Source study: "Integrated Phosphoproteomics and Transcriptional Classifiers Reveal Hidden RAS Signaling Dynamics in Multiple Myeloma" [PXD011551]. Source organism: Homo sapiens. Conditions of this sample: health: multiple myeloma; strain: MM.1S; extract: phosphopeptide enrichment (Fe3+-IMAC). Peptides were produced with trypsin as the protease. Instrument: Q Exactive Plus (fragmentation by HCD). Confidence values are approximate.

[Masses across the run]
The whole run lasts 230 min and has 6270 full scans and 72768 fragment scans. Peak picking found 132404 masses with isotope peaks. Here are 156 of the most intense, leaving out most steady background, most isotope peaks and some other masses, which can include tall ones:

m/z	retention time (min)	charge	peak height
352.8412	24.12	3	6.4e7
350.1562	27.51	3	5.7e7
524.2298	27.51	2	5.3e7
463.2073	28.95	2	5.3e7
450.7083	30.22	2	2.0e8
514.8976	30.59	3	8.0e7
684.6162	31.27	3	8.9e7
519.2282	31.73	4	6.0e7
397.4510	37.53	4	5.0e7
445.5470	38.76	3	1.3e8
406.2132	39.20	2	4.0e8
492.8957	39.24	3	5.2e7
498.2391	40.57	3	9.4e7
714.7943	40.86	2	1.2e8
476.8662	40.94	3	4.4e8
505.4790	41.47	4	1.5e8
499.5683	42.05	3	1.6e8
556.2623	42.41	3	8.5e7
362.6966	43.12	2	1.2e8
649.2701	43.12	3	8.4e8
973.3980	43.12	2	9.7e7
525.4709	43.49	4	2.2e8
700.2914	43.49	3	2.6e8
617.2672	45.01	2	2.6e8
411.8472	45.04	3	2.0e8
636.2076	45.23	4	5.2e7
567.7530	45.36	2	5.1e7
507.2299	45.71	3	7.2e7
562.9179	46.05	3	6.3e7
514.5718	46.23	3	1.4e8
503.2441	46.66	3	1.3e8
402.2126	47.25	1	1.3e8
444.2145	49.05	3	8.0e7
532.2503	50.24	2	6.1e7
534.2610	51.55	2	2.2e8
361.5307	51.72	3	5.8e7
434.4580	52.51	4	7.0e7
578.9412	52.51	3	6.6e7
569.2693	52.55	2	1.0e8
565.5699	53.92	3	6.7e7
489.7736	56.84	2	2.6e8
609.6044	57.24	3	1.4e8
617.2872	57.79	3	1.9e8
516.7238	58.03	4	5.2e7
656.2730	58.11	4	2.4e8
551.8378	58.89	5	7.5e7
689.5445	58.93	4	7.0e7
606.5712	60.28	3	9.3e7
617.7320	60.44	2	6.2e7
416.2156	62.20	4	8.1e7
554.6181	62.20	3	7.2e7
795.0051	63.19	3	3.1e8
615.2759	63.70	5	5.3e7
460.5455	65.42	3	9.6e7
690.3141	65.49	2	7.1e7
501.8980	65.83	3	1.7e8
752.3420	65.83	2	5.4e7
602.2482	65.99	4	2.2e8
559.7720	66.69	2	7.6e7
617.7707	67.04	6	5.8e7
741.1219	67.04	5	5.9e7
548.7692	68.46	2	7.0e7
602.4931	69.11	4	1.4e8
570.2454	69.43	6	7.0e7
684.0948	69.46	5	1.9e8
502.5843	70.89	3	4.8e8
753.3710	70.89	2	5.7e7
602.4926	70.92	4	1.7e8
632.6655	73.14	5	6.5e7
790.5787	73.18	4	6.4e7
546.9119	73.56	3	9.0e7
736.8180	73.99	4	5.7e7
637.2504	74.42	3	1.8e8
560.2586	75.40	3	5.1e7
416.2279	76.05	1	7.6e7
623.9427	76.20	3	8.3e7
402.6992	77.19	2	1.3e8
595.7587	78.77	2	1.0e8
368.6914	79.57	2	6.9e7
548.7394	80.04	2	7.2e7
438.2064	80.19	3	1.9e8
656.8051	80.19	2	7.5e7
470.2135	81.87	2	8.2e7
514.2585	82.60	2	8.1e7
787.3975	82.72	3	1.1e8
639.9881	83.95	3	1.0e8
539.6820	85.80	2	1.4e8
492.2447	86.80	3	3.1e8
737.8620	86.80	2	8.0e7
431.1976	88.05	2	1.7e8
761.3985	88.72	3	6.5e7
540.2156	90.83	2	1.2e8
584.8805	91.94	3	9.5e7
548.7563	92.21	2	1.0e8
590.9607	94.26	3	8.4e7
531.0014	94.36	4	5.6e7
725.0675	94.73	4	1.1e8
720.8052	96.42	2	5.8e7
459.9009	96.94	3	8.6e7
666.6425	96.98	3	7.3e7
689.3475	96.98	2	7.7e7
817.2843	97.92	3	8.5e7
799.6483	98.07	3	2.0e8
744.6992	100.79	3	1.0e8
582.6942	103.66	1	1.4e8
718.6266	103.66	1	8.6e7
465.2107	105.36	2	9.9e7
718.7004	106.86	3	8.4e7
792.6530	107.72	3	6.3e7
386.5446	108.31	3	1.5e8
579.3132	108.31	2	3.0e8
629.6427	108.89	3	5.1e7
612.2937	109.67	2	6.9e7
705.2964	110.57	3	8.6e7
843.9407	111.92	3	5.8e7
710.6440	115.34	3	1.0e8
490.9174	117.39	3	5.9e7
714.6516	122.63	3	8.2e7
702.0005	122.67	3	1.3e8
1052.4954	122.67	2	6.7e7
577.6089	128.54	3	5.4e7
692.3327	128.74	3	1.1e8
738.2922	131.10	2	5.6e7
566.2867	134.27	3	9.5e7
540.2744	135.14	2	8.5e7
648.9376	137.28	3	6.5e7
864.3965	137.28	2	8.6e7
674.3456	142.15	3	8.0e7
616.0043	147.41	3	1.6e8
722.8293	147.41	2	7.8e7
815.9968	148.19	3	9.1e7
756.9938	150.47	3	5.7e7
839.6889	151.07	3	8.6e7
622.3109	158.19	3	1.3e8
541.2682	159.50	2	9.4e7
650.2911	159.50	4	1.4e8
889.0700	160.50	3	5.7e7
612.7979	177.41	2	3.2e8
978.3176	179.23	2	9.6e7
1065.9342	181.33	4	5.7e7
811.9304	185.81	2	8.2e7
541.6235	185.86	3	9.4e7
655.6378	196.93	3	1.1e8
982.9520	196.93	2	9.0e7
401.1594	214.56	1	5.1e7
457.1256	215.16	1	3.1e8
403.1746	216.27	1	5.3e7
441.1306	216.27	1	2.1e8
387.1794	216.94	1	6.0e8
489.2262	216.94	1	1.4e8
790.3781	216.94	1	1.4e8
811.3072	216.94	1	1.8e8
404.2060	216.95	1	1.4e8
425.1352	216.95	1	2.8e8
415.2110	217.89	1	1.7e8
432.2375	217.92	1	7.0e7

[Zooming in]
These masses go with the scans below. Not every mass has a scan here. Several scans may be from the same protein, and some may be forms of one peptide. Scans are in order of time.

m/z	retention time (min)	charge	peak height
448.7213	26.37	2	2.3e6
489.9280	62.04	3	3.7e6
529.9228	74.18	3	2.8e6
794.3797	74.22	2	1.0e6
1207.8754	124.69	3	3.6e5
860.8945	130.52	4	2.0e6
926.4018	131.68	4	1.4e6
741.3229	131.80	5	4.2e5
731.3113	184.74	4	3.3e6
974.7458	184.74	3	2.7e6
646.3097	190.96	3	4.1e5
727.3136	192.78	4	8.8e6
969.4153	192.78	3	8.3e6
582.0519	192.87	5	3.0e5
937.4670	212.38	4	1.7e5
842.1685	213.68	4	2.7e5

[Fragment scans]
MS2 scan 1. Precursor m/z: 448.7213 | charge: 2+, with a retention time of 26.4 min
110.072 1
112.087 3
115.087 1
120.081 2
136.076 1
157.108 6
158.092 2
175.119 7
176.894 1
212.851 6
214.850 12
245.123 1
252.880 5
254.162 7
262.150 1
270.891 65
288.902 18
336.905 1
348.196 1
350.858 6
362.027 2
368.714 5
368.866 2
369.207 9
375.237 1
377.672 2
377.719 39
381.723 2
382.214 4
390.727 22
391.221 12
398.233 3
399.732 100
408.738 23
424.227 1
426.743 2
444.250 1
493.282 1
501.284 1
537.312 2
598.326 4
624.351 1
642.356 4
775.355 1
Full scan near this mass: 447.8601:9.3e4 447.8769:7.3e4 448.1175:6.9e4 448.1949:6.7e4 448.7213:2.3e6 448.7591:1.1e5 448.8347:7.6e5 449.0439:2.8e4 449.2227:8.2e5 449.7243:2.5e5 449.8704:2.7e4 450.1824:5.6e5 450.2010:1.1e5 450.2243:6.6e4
Call: RPTS[Phospho]LSR
Match probability: 0.80
Other contenders: RPT[Phospho]SLSR (0.20)
Source protein: Rho GTPase-activating protein 45 (ARHGAP45, Q92619)
Fragment matches for the first candidate: 112.087 = imm(R-17) | 157.108 = y1-18 | 158.092 = y1-17 | 175.119 = y1 | 245.123 = y2-17 | 254.162 = b2 | 262.150 = y2 | 375.237 = y3 | 399.732 = p-98^2 | 424.227 = b4-98 | 444.250 = y4-98 | 537.312 = b5-98 | 624.351 = b6-98 | 642.356 = y6-98

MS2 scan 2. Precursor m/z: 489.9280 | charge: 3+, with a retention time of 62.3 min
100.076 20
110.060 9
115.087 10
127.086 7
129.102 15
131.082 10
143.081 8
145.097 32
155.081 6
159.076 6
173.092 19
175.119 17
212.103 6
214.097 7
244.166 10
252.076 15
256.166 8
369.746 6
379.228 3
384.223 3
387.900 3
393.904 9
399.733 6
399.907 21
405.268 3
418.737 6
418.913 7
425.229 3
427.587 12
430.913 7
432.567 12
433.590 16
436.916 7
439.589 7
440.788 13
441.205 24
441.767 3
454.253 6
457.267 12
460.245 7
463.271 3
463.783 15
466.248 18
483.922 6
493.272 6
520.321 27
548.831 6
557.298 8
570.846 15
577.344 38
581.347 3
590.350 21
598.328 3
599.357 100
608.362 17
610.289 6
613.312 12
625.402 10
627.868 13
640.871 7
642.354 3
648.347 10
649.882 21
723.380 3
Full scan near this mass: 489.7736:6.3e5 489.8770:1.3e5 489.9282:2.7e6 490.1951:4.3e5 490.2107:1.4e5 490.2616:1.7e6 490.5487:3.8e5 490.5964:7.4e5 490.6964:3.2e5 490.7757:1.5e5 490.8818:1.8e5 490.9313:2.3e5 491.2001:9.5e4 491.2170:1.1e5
Call: ATGTLKRPT[Phospho]SLSR
Match probability: 0.80
Other contenders: ATGTLKRPTS[Phospho]LSR (0.10); ATGTLKRPTSLS[Phospho]R (0.10)
Source protein: Rho GTPase-activating protein 45 (ARHGAP45, Q92619)
Fragment matches for the first candidate: 145.097 = a2 | 155.081 = b2-18 | 173.092 = b2 | 175.119 = y1 | 212.103 = b3-18 | 399.733 = y7-98^2 | 432.567 = y11^3 | 457.267 = p-98^3 | 463.783 = y8-98^2 | 466.248 = y12^3 | 483.922 = p-18^3 | 520.321 = y9-98^2 | 570.846 = y10-98^2 | 599.357 = y11-98^2 | 642.354 = y6-98 | 648.347 = y11^2 | 649.882 = y12-98^2

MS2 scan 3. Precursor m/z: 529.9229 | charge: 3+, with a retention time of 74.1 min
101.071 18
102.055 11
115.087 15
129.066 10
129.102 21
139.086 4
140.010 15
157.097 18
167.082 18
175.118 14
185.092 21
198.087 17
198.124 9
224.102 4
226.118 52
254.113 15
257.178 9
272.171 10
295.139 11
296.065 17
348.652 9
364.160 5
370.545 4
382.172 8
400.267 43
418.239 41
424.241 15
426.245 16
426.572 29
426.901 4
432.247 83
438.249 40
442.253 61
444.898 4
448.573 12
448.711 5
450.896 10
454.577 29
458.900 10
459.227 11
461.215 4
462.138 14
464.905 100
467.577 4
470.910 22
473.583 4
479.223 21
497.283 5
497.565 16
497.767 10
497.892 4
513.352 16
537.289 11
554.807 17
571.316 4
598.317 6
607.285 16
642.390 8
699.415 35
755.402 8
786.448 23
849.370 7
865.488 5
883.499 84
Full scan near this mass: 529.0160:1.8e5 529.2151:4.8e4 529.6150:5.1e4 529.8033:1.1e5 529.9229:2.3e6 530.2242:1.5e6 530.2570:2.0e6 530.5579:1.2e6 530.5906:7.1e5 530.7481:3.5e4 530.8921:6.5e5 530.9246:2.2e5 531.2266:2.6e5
Call: AGS[Phospho]PSPQPSGELPRK
Match probability: 0.98
Other contenders: nothing close
Source protein: Rho GTPase-activating protein 45 (ARHGAP45, Q92619)
Fragment matches: 101.071 = a2 | 102.055 = imm(E) | 129.066 = b2 | 129.102 = y1-18 | 198.087 = b3-98 | 257.178 = y4^2 | 295.139 = b4-98 | 296.065 = b3 | 382.172 = b5-98 | 400.267 = y3 | 442.253 = y8^2 | 462.138 = b5-18 | 479.223 = b6-98 | 497.283 = y9-18^2 | 497.767 = y9-17^2 | 513.352 = y4 | 554.807 = y10^2 | 598.317 = y11^2 | 607.285 = b7-98 | 642.390 = y5 | 699.415 = y6 | 786.448 = y7 | 865.488 = y8-18 | 883.499 = y8

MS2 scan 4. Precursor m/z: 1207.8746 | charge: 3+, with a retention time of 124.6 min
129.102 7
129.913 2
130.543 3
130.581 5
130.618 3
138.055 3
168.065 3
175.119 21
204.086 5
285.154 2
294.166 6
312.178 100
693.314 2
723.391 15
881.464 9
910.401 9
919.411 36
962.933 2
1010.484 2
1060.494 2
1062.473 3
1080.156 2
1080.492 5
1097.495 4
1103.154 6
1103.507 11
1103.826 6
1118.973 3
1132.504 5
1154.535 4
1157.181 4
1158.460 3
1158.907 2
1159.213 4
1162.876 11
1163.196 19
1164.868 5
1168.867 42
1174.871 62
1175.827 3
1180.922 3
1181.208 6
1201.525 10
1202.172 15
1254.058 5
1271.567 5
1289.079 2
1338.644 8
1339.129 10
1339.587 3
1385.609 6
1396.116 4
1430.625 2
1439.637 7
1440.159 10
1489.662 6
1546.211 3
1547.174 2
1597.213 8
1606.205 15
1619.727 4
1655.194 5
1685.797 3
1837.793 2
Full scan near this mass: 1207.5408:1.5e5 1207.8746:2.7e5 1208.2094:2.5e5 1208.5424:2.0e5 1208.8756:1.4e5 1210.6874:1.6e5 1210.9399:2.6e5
Call: KS[Phospho]SFNVSDVARPEAAGSPPEEGGC[Carbamidomethyl]TEGTPAKDHR selected as M+1
Match probability: 0.50
Other contenders: KSS[Phospho]FNVSDVARPEAAGSPPEEGGC[Carbamidomethyl]TEGTPAKDHR selected as M+1 (0.35)
Source protein: Rho GTPase-activating protein 45 (ARHGAP45, Q92619)
Fragment matches for the first candidate: 175.119 = y1 | 285.154 = b3-98 | 294.166 = y2-18 | 312.178 = y2 | 693.314 = y13^2 | 723.391 = y6 | 881.464 = y8 | 910.401 = y17-18^2 | 919.411 = y17^2 | 962.933 = y18^2 | 1010.484 = y9 | 1062.473 = y21^2 | 1080.156 = y31^3 | 1080.492 = y31^3 isotope | 1174.871 = p-98^3 | 1201.525 = p-18^3 | 1271.567 = b11 | 1289.079 = y25^2 | 1338.644 = y26^2 | 1385.609 = y13 | 1396.116 = y27^2 | 1430.625 = y28-18^2 | 1439.637 = y28^2 | 1546.211 = y30^2 | 1606.205 = b32-98^2 | 1619.727 = y31^2 | 1655.194 = b32^2 | 1685.797 = b17-98 | 1837.793 = y17

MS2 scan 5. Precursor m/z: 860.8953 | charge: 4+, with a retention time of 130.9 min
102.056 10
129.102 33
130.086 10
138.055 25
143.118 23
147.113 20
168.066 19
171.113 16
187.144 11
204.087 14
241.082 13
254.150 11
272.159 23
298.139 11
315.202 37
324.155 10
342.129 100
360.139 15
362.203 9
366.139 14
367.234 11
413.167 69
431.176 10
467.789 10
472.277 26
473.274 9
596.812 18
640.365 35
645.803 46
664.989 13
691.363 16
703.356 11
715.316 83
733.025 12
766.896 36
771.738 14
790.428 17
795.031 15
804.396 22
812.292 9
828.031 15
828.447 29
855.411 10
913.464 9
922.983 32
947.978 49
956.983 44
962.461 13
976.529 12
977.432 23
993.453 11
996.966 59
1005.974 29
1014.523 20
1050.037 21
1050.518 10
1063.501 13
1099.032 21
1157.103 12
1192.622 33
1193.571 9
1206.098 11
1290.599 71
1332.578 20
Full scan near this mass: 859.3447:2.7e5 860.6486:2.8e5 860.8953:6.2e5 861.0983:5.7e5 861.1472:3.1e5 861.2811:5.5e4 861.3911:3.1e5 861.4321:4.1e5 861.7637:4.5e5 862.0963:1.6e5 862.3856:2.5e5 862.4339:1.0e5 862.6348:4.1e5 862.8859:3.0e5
Call: ARKSSFNVS[Phospho]DVARPEAAGSPPEEGGC[Carbamidomethyl]TEGTPAK selected as M+1
Match probability: 0.30
Other contenders: ARKS[Phospho]SFNVSDVARPEAAGSPPEEGGC[Carbamidomethyl]TEGTPAK selected as M+1 (0.30); ARKSS[Phospho]FNVSDVARPEAAGSPPEEGGC[Carbamidomethyl]TEGTPAK selected as M+1 (0.30)
Source protein: Rho GTPase-activating protein 45 (ARHGAP45, Q92619)
Fragment matches for the first candidate: 102.056 = imm(E) | 129.102 = y1-18 | 130.086 = y1-17 | 147.113 = y1 | 298.139 = internal PEA | 315.202 = y3 | 324.155 = internal PPE | 413.167 = internal PEEG | 473.274 = y5 | 703.356 = y7 | 715.316 = y14^2 | 795.031 = y24^3 | 913.464 = b18-98^2 | 956.983 = b19-98^2 | 962.461 = b18^2 | 977.432 = y10 | 996.966 = b19-18^2 | 1005.974 = b19^2 | 1332.578 = y13

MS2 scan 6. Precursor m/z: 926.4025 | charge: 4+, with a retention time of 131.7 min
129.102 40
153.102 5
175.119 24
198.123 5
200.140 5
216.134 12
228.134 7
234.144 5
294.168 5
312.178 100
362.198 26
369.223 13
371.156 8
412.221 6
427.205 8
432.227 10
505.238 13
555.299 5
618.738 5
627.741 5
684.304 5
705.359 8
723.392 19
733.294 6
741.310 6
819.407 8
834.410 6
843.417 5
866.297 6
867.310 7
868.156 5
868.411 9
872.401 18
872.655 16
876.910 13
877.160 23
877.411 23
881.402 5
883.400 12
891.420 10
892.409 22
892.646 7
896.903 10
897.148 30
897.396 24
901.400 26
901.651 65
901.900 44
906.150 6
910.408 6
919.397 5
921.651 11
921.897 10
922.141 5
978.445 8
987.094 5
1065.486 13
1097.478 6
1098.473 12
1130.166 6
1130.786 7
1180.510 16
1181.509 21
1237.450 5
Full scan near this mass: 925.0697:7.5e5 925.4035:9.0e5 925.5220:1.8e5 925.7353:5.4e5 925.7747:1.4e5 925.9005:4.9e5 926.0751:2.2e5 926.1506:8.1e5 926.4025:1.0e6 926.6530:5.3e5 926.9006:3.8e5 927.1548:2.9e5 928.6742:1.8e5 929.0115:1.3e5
Call: KSSFNVSDVARPEAAGS[Phospho]PPEEGGC[Carbamidomethyl]TEGT[Phospho]PAKDHR selected as M+2
Match probability: 0.25
Other contenders: KSSFNVS[Phospho]DVARPEAAGSPPEEGGC[Carbamidomethyl]TEGT[Phospho]PAKDHR selected as M+2 (0.15); KSS[Phospho]FNVSDVARPEAAGSPPEEGGC[Carbamidomethyl]TEGT[Phospho]PAKDHR selected as M+2 (0.10)
Source protein: Rho GTPase-activating protein 45 (ARHGAP45, Q92619), if the peptide is right
Fragment matches for the first candidate: 175.119 = y1 | 198.123 = b2-18 | 216.134 = b2 | 294.168 = y2-18 | 312.178 = y2 | 362.198 = y6^2 | 412.221 = internal PAKD | 427.205 = y3 | 432.227 = b4-18 | 555.299 = y4 | 684.304 = y13-98^2 | 723.392 = y6 | 733.294 = y13^2 | 843.417 = b17-98^2 | 883.400 = b17-18^2 | 892.409 = b17^2 | 901.400 = p-98^4 | 901.651 = p-98^4 isotope | 901.900 = p-98^4 2nd isotope | 910.408 = y17-98^2

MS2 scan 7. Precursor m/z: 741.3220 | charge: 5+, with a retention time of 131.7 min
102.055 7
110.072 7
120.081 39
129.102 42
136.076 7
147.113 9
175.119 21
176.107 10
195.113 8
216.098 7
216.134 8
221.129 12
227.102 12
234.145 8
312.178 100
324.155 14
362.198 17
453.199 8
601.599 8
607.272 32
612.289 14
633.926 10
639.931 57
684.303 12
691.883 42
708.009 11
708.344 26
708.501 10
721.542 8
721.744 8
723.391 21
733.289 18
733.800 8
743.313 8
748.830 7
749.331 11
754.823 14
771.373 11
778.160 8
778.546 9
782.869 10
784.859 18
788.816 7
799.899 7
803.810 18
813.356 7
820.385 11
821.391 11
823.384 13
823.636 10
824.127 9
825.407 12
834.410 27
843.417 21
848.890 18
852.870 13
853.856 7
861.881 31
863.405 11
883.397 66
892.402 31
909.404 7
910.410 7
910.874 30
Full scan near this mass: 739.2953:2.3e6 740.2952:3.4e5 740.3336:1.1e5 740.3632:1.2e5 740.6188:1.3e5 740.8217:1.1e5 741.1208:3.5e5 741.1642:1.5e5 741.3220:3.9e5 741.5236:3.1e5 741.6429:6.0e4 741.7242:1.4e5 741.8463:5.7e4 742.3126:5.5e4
Call: KSS[Phospho]FNVSDVARPEAAGSPPEEGGC[Carbamidomethyl]TEGT[Phospho]PAKDHR selected as M+2
Match probability: 0.55
Other contenders: KSS[Phospho]FNVSDVARPEAAGSPPEEGGC[Carbamidomethyl]T[Phospho]EGTPAKDHR selected as M+2 (0.15); KSSFNVS[Phospho]DVARPEAAGSPPEEGGC[Carbamidomethyl]TEGT[Phospho]PAKDHR selected as M+2 (0.10); KS[Phospho]SFNVSDVARPEAAGSPPEEGGC[Carbamidomethyl]TEGT[Phospho]PAKDHR selected as M+2 (0.05)
Source protein: Rho GTPase-activating protein 45 (ARHGAP45, Q92619)
Fragment matches for the first candidate: 102.055 = imm(E) | 110.072 = imm(H) | 120.081 = imm(F) | 175.119 = y1 | 195.113 = internal PP | 216.098 = internal AGS | 216.134 = b2 | 227.102 = internal PE | 312.178 = y2 | 324.155 = internal PPE | 362.198 = y6^2 | 453.199 = internal PPEE | 639.931 = y17^3 | 684.303 = y13-98^2 | 723.391 = y6 | 743.313 = b6 | 748.830 = y14-98^2 | 749.331 = y14-98^2 isotope | 784.859 = b14^2 | 788.816 = y14-18^2 | 799.899 = b16-98^2 | 813.356 = y15-98^2 | 820.385 = b15^2 | 843.417 = b17-98^2 | 848.890 = b16^2 | 861.881 = y16-98^2 | 883.397 = b17-18^2 | 892.402 = b17^2 | 910.410 = y17-98^2 | 910.874 = y16^2

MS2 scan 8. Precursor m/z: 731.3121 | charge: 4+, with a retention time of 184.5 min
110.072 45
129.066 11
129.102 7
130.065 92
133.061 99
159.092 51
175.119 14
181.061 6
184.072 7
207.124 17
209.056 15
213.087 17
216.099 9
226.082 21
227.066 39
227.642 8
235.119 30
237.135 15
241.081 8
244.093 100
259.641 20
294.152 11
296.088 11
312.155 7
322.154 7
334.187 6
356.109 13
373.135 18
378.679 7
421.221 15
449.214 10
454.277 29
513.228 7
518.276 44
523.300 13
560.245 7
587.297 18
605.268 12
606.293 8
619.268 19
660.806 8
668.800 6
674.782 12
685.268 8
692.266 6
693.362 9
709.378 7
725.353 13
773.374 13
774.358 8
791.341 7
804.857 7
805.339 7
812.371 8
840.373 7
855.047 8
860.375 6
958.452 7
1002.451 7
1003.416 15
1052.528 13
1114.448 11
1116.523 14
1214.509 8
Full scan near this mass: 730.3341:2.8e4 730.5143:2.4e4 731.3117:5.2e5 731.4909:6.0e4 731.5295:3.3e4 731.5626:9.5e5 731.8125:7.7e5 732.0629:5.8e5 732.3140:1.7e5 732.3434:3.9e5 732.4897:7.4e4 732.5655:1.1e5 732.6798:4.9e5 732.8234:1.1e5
Call: DQEPDVHYDFEPHVSANAWS[Phospho]PVM[Oxidation]R
Match probability: 0.99
Other contenders: nothing close
Source protein: Rho GTPase-activating protein 45 (ARHGAP45, Q92619)
Fragment matches: 110.072 = imm(H) | 159.092 = imm(W) | 175.119 = y1 | 207.124 = internal PH-28 | 213.087 = internal PD | 216.099 = a2 | 226.082 = b2-18 | 227.066 = b2-17 | 227.642 = y4-64^2 | 235.119 = internal PH | 237.135 = internal VH | 244.093 = b2 | 259.641 = y4^2 | 294.152 = y5-98^2 | 312.155 = internal PDV | 322.154 = y2 | 334.187 = internal PHV | 356.109 = b3-17 | 373.135 = b3 | 421.221 = y3 | 449.214 = internal PDVH | 454.277 = y4-64 | 518.276 = y4 | 587.297 = y5-98 | 685.268 = y5 | 725.353 = y13-98^2 | 773.374 = y6-98 | 805.339 = b13^2 | 958.452 = y8-98 | 1002.451 = y17-98^2 | 1116.523 = y10-98 | 1214.509 = y10

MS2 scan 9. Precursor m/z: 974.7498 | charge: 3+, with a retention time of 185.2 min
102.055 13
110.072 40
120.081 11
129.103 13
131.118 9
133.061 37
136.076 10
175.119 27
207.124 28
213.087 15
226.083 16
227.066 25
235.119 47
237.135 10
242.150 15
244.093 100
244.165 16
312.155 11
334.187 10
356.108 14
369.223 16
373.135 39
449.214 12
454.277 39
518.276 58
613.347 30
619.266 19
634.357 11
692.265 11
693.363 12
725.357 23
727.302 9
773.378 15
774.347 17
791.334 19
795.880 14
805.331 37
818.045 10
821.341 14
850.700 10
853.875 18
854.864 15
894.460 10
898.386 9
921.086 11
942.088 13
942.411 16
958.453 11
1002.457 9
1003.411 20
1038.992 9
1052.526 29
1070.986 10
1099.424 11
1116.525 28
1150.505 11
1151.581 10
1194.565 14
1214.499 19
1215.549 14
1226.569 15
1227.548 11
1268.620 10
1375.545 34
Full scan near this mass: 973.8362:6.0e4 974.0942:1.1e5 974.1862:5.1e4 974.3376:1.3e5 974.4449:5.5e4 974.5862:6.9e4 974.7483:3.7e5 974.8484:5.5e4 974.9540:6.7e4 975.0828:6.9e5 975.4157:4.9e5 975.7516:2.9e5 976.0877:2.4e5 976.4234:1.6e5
The same neutral mass as scan 8, at another charge. The peaks in common include that scan's b2, b3, b13^2, y1, y4 and y10.
Call: DQEPDVHYDFEPHVSANAWS[Phospho]PVM[Oxidation]R
Match probability: 0.99
Other contenders: nothing close
Source protein: Rho GTPase-activating protein 45 (ARHGAP45, Q92619)
Fragment matches: 102.055 = imm(E) | 110.072 = imm(H) | 120.081 = imm(F) | 136.076 = imm(Y) | 175.119 = y1 | 207.124 = internal PH-28 | 213.087 = internal PD | 226.083 = b2-18 | 227.066 = b2-17 | 235.119 = internal PH | 237.135 = internal VH | 244.093 = b2 | 312.155 = internal PDV | 334.187 = internal PHV | 356.108 = b3-17 | 373.135 = b3 | 449.214 = internal PDVH | 454.277 = y4-64 | 518.276 = y4 | 725.357 = y13-98^2 | 727.302 = internal PDVHYD | 773.378 = y6-98 | 774.347 = y13^2 | 805.331 = b13^2 | 821.341 = b7 | 850.700 = y21^3 | 854.864 = b14^2 | 898.386 = b15^2 | 942.088 = p-98^3 | 958.453 = y8-98 | 1002.457 = y17-98^2 | 1070.986 = y18-98^2 | 1099.424 = b9 | 1116.525 = y10-98 | 1150.505 = y10-64 | 1214.499 = y10 | 1226.569 = y21-98^2 | 1375.545 = b11

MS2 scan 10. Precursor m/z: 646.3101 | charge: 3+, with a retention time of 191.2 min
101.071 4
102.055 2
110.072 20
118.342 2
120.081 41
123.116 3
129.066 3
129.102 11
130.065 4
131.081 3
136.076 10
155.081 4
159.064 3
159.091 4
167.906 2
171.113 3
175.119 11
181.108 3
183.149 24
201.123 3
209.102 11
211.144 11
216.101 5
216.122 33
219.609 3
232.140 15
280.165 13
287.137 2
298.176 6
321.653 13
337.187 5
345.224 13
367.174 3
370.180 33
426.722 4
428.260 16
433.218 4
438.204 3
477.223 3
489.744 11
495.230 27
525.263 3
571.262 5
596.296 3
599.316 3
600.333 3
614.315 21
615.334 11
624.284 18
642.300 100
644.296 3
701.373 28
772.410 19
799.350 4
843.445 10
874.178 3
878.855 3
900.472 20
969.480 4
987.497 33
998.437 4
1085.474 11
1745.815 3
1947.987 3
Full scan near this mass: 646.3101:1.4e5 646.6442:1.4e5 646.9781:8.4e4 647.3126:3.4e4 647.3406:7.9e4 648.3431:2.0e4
Call: HASAAGFPLSGAASWT[Phospho]LGR
Match probability: 0.75
Other contenders: HASAAGFPLSGAAS[Phospho]WTLGR (0.25)
Source protein: Rho GTPase-activating protein 45 (ARHGAP45, Q92619)
Fragment matches for the first candidate: 101.071 = internal AG-28 | 110.072 = imm(H) | 120.081 = imm(F) | 129.066 = internal AG | 159.091 = imm(W) | 171.113 = internal LG | 175.119 = y1 | 181.108 = a2 | 183.149 = internal PL-28 | 201.123 = internal LS | 209.102 = b2 | 211.144 = internal PL | 219.609 = b5^2 | 232.140 = y2 | 280.165 = internal PLS-18 | 287.137 = internal SAAG | 298.176 = internal PLS | 321.653 = b7^2 | 345.224 = y3 | 367.174 = b4 | 370.180 = b8^2 | 426.722 = b9^2 | 428.260 = y4-98 | 438.204 = b5 | 477.223 = b6-18 | 489.744 = b11-18^2 | 495.230 = b6 | 525.263 = b12-18^2 | 599.316 = y12-98^2 | 624.284 = b7-18 | 642.300 = b7 | 701.373 = y6-98 | 772.410 = y7-98 | 799.350 = y6 | 843.445 = y8-98 | 900.472 = y9-98 | 987.497 = y10-98 | 998.437 = y9 | 1085.474 = y10

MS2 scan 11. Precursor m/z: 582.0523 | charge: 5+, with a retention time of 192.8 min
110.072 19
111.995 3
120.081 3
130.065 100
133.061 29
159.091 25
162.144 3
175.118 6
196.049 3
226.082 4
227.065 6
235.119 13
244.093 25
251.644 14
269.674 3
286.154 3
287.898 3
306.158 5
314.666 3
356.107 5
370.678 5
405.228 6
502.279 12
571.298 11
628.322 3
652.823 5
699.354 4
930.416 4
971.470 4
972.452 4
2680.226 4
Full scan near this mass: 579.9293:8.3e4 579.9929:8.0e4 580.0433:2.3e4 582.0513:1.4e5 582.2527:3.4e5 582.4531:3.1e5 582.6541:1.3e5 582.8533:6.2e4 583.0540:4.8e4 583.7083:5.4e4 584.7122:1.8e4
Against scan 8, this peptide measures about 15.99 Da lighter. Recurring here: scan 8's b2 and y1. Moved by the same mass, divided by the ion's charge: scan 8's y2 to 306.158, y3 to 405.228, y4 to 502.279, y4^2 to 251.644.
Call: DQEPDVHYDFEPHVSANAWS[Phospho]PVMR
Match probability: 0.90
Other contenders: nothing close
Source protein: Rho GTPase-activating protein 45 (ARHGAP45, Q92619)
Fragment matches: 110.072 = imm(H) | 120.081 = imm(F) | 159.091 = imm(W) | 175.118 = y1 | 226.082 = b2-18 | 227.065 = b2-17 | 235.119 = internal PH | 244.093 = b2 | 251.644 = y4^2 | 286.154 = y5-98^2 | 306.158 = y2 | 356.107 = b3-17 | 405.228 = y3 | 502.279 = y4 | 571.298 = y5-98

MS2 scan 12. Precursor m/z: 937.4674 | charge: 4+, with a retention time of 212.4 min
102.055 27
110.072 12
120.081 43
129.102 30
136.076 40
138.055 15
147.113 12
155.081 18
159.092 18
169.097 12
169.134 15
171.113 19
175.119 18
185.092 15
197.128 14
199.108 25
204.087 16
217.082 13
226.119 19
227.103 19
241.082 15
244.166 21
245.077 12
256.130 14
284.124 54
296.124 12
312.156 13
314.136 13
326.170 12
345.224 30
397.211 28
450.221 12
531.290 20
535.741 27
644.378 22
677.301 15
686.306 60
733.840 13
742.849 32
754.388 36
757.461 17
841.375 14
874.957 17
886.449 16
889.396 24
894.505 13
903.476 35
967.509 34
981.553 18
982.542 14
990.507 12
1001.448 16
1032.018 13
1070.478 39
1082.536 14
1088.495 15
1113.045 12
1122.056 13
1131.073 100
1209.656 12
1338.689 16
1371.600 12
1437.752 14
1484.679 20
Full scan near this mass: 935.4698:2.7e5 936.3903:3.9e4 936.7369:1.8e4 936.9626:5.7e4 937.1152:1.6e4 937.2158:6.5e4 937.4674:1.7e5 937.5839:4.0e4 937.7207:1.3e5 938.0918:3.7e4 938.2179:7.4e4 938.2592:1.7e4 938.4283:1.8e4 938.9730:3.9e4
Call: SHRS[Phospho]PLTAASPGELPTEGAGPDVVEDISHLLADVAR selected as M+2
Match probability: 0.75
Other contenders: S[Phospho]HRSPLTAASPGELPTEGAGPDVVEDISHLLADVAR selected as M+2 (0.20)
Source protein: Rho GTPase-activating protein 45 (ARHGAP45, Q92619)
Fragment matches for the first candidate: 102.055 = imm(E) | 110.072 = imm(H) | 155.081 = internal PG | 171.113 = internal VA | 175.119 = y1 | 185.092 = internal SP | 199.108 = internal PT | 217.082 = internal ED-28 | 226.119 = internal AGP | 245.077 = internal ED | 256.130 = internal ASP | 284.124 = internal PGE | 312.156 = internal PDV | 345.224 = y3 | 397.211 = internal PGEL | 450.221 = b4-98 | 531.290 = y5 | 535.741 = b10-18^2 | 644.378 = y6 | 677.301 = b13-18^2 | 686.306 = b13^2 | 733.840 = b14-18^2 | 742.849 = b14^2 | 754.388 = y22^3 | 757.461 = y7 | 841.375 = b7-18 | 874.957 = y16^2 | 886.449 = y26^3 | 894.505 = y8 | 903.476 = y17^2 | 967.509 = y19^2 | 981.553 = y9 | 990.507 = b10-98 | 1001.448 = b9 | 1032.018 = y20^2 | 1070.478 = b10-18 | 1082.536 = y21^2 | 1088.495 = b10 | 1122.056 = y22-18^2 | 1131.073 = y22^2 | 1209.656 = y11 | 1338.689 = y12 | 1371.600 = b13 | 1437.752 = y13 | 1484.679 = b14

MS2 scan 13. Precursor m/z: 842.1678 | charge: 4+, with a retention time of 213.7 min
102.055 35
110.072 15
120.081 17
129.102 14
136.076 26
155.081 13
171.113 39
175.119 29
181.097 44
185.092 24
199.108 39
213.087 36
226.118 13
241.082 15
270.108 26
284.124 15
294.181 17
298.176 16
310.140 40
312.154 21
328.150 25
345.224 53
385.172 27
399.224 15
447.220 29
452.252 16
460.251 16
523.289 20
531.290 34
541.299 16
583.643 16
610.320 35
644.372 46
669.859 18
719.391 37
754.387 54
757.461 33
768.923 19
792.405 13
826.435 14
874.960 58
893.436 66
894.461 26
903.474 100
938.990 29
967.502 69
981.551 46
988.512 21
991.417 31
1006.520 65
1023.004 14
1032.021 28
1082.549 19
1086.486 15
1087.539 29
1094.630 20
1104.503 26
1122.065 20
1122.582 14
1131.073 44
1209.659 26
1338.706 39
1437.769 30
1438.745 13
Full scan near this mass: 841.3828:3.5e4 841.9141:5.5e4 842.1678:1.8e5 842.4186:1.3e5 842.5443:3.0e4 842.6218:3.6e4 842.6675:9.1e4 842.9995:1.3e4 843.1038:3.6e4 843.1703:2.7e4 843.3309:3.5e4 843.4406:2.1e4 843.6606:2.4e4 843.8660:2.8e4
Call: SPLTAAS[Phospho]PGELPTEGAGPDVVEDISHLLADVAR selected as M+1
Match probability: 0.98
Other contenders: nothing close
Source protein: Rho GTPase-activating protein 45 (ARHGAP45, Q92619)
Fragment matches: 102.055 = imm(E) | 110.072 = imm(H) | 155.081 = internal PG | 171.113 = internal VA | 175.119 = y1 | 181.097 = internal PT-18 | 185.092 = b2 | 199.108 = internal PT | 213.087 = internal PD | 226.118 = internal AGP | 270.108 = internal GPD | 284.124 = internal PGE | 298.176 = b3 | 310.140 = internal PTE-18 | 312.154 = internal PDV | 328.150 = internal PTE | 345.224 = y3 | 385.172 = internal PTEG | 399.224 = b4 | 452.252 = b5-18 | 460.251 = y4 | 523.289 = b6-18 | 531.290 = y5 | 541.299 = b6 | 583.643 = y16^3 | 610.320 = b7-98 | 644.372 = y6 | 669.859 = y12^2 | 719.391 = y13^2 | 754.387 = y22^3 | 757.461 = y7 | 768.923 = y14^2 | 826.435 = y15^2 | 874.960 = y16^2 | 893.436 = b10-98 | 894.461 = y17-18^2 | 903.474 = y17^2 | 938.990 = y18^2 | 967.502 = y19^2 | 981.551 = y9 | 991.417 = b10 | 1006.520 = b11-98 | 1032.021 = y20^2 | 1082.549 = y21^2 | 1086.486 = b11-18 | 1094.630 = y10 | 1104.503 = b11 | 1122.065 = y22-18^2 | 1131.073 = y22^2 | 1209.659 = y11 | 1338.706 = y12 | 1437.769 = y13

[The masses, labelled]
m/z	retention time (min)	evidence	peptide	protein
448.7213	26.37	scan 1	RPTS[Phospho]LSR (site uncertain)	ARHGAP45
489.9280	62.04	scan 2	ATGTLKRPT[Phospho]SLSR (site uncertain)	ARHGAP45
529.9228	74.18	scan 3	AGS[Phospho]PSPQPSGELPRK	ARHGAP45
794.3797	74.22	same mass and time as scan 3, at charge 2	AGS[Phospho]PSPQPSGELPRK	ARHGAP45
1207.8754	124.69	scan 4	KS[Phospho]SFNVSDVARPEAAGSPPEEGGC[Carbamidomethyl]TEGTPAKDHR selected as M+1 (site uncertain)	ARHGAP45
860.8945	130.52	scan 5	ARKSSFNVS[Phospho]DVARPEAAGSPPEEGGC[Carbamidomethyl]TEGTPAK selected as M+1 (site uncertain)	ARHGAP45
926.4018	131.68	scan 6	KSSFNVSDVARPEAAGS[Phospho]PPEEGGC[Carbamidomethyl]TEGT[Phospho]PAKDHR selected as M+2 (only a guess)	ARHGAP45, if the peptide is right
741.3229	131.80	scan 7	KSS[Phospho]FNVSDVARPEAAGSPPEEGGC[Carbamidomethyl]TEGT[Phospho]PAKDHR selected as M+2 (site uncertain)	ARHGAP45
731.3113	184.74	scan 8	DQEPDVHYDFEPHVSANAWS[Phospho]PVM[Oxidation]R	ARHGAP45
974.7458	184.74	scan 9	DQEPDVHYDFEPHVSANAWS[Phospho]PVM[Oxidation]R	ARHGAP45
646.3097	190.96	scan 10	HASAAGFPLSGAASWT[Phospho]LGR (site uncertain)	ARHGAP45
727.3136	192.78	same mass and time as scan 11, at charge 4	DQEPDVHYDFEPHVSANAWS[Phospho]PVMR	ARHGAP45
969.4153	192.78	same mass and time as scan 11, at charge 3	DQEPDVHYDFEPHVSANAWS[Phospho]PVMR	ARHGAP45
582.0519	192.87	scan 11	DQEPDVHYDFEPHVSANAWS[Phospho]PVMR	ARHGAP45
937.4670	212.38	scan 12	SHRS[Phospho]PLTAASPGELPTEGAGPDVVEDISHLLADVAR selected as M+2 (site uncertain)	ARHGAP45
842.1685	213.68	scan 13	SPLTAAS[Phospho]PGELPTEGAGPDVVEDISHLLADVAR selected as M+1	ARHGAP45

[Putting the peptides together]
- Scans 1, 2, 3, 4, 5, 7, 8, 9, 10, 11, 12 and 13: 9 peptides of Rho GTPase-activating protein 45 (ARHGAP45, Q92619). These scans cover residues 21-35, 58-125 and 550-609 of its 1136 residues. Scan 6 may belong here too.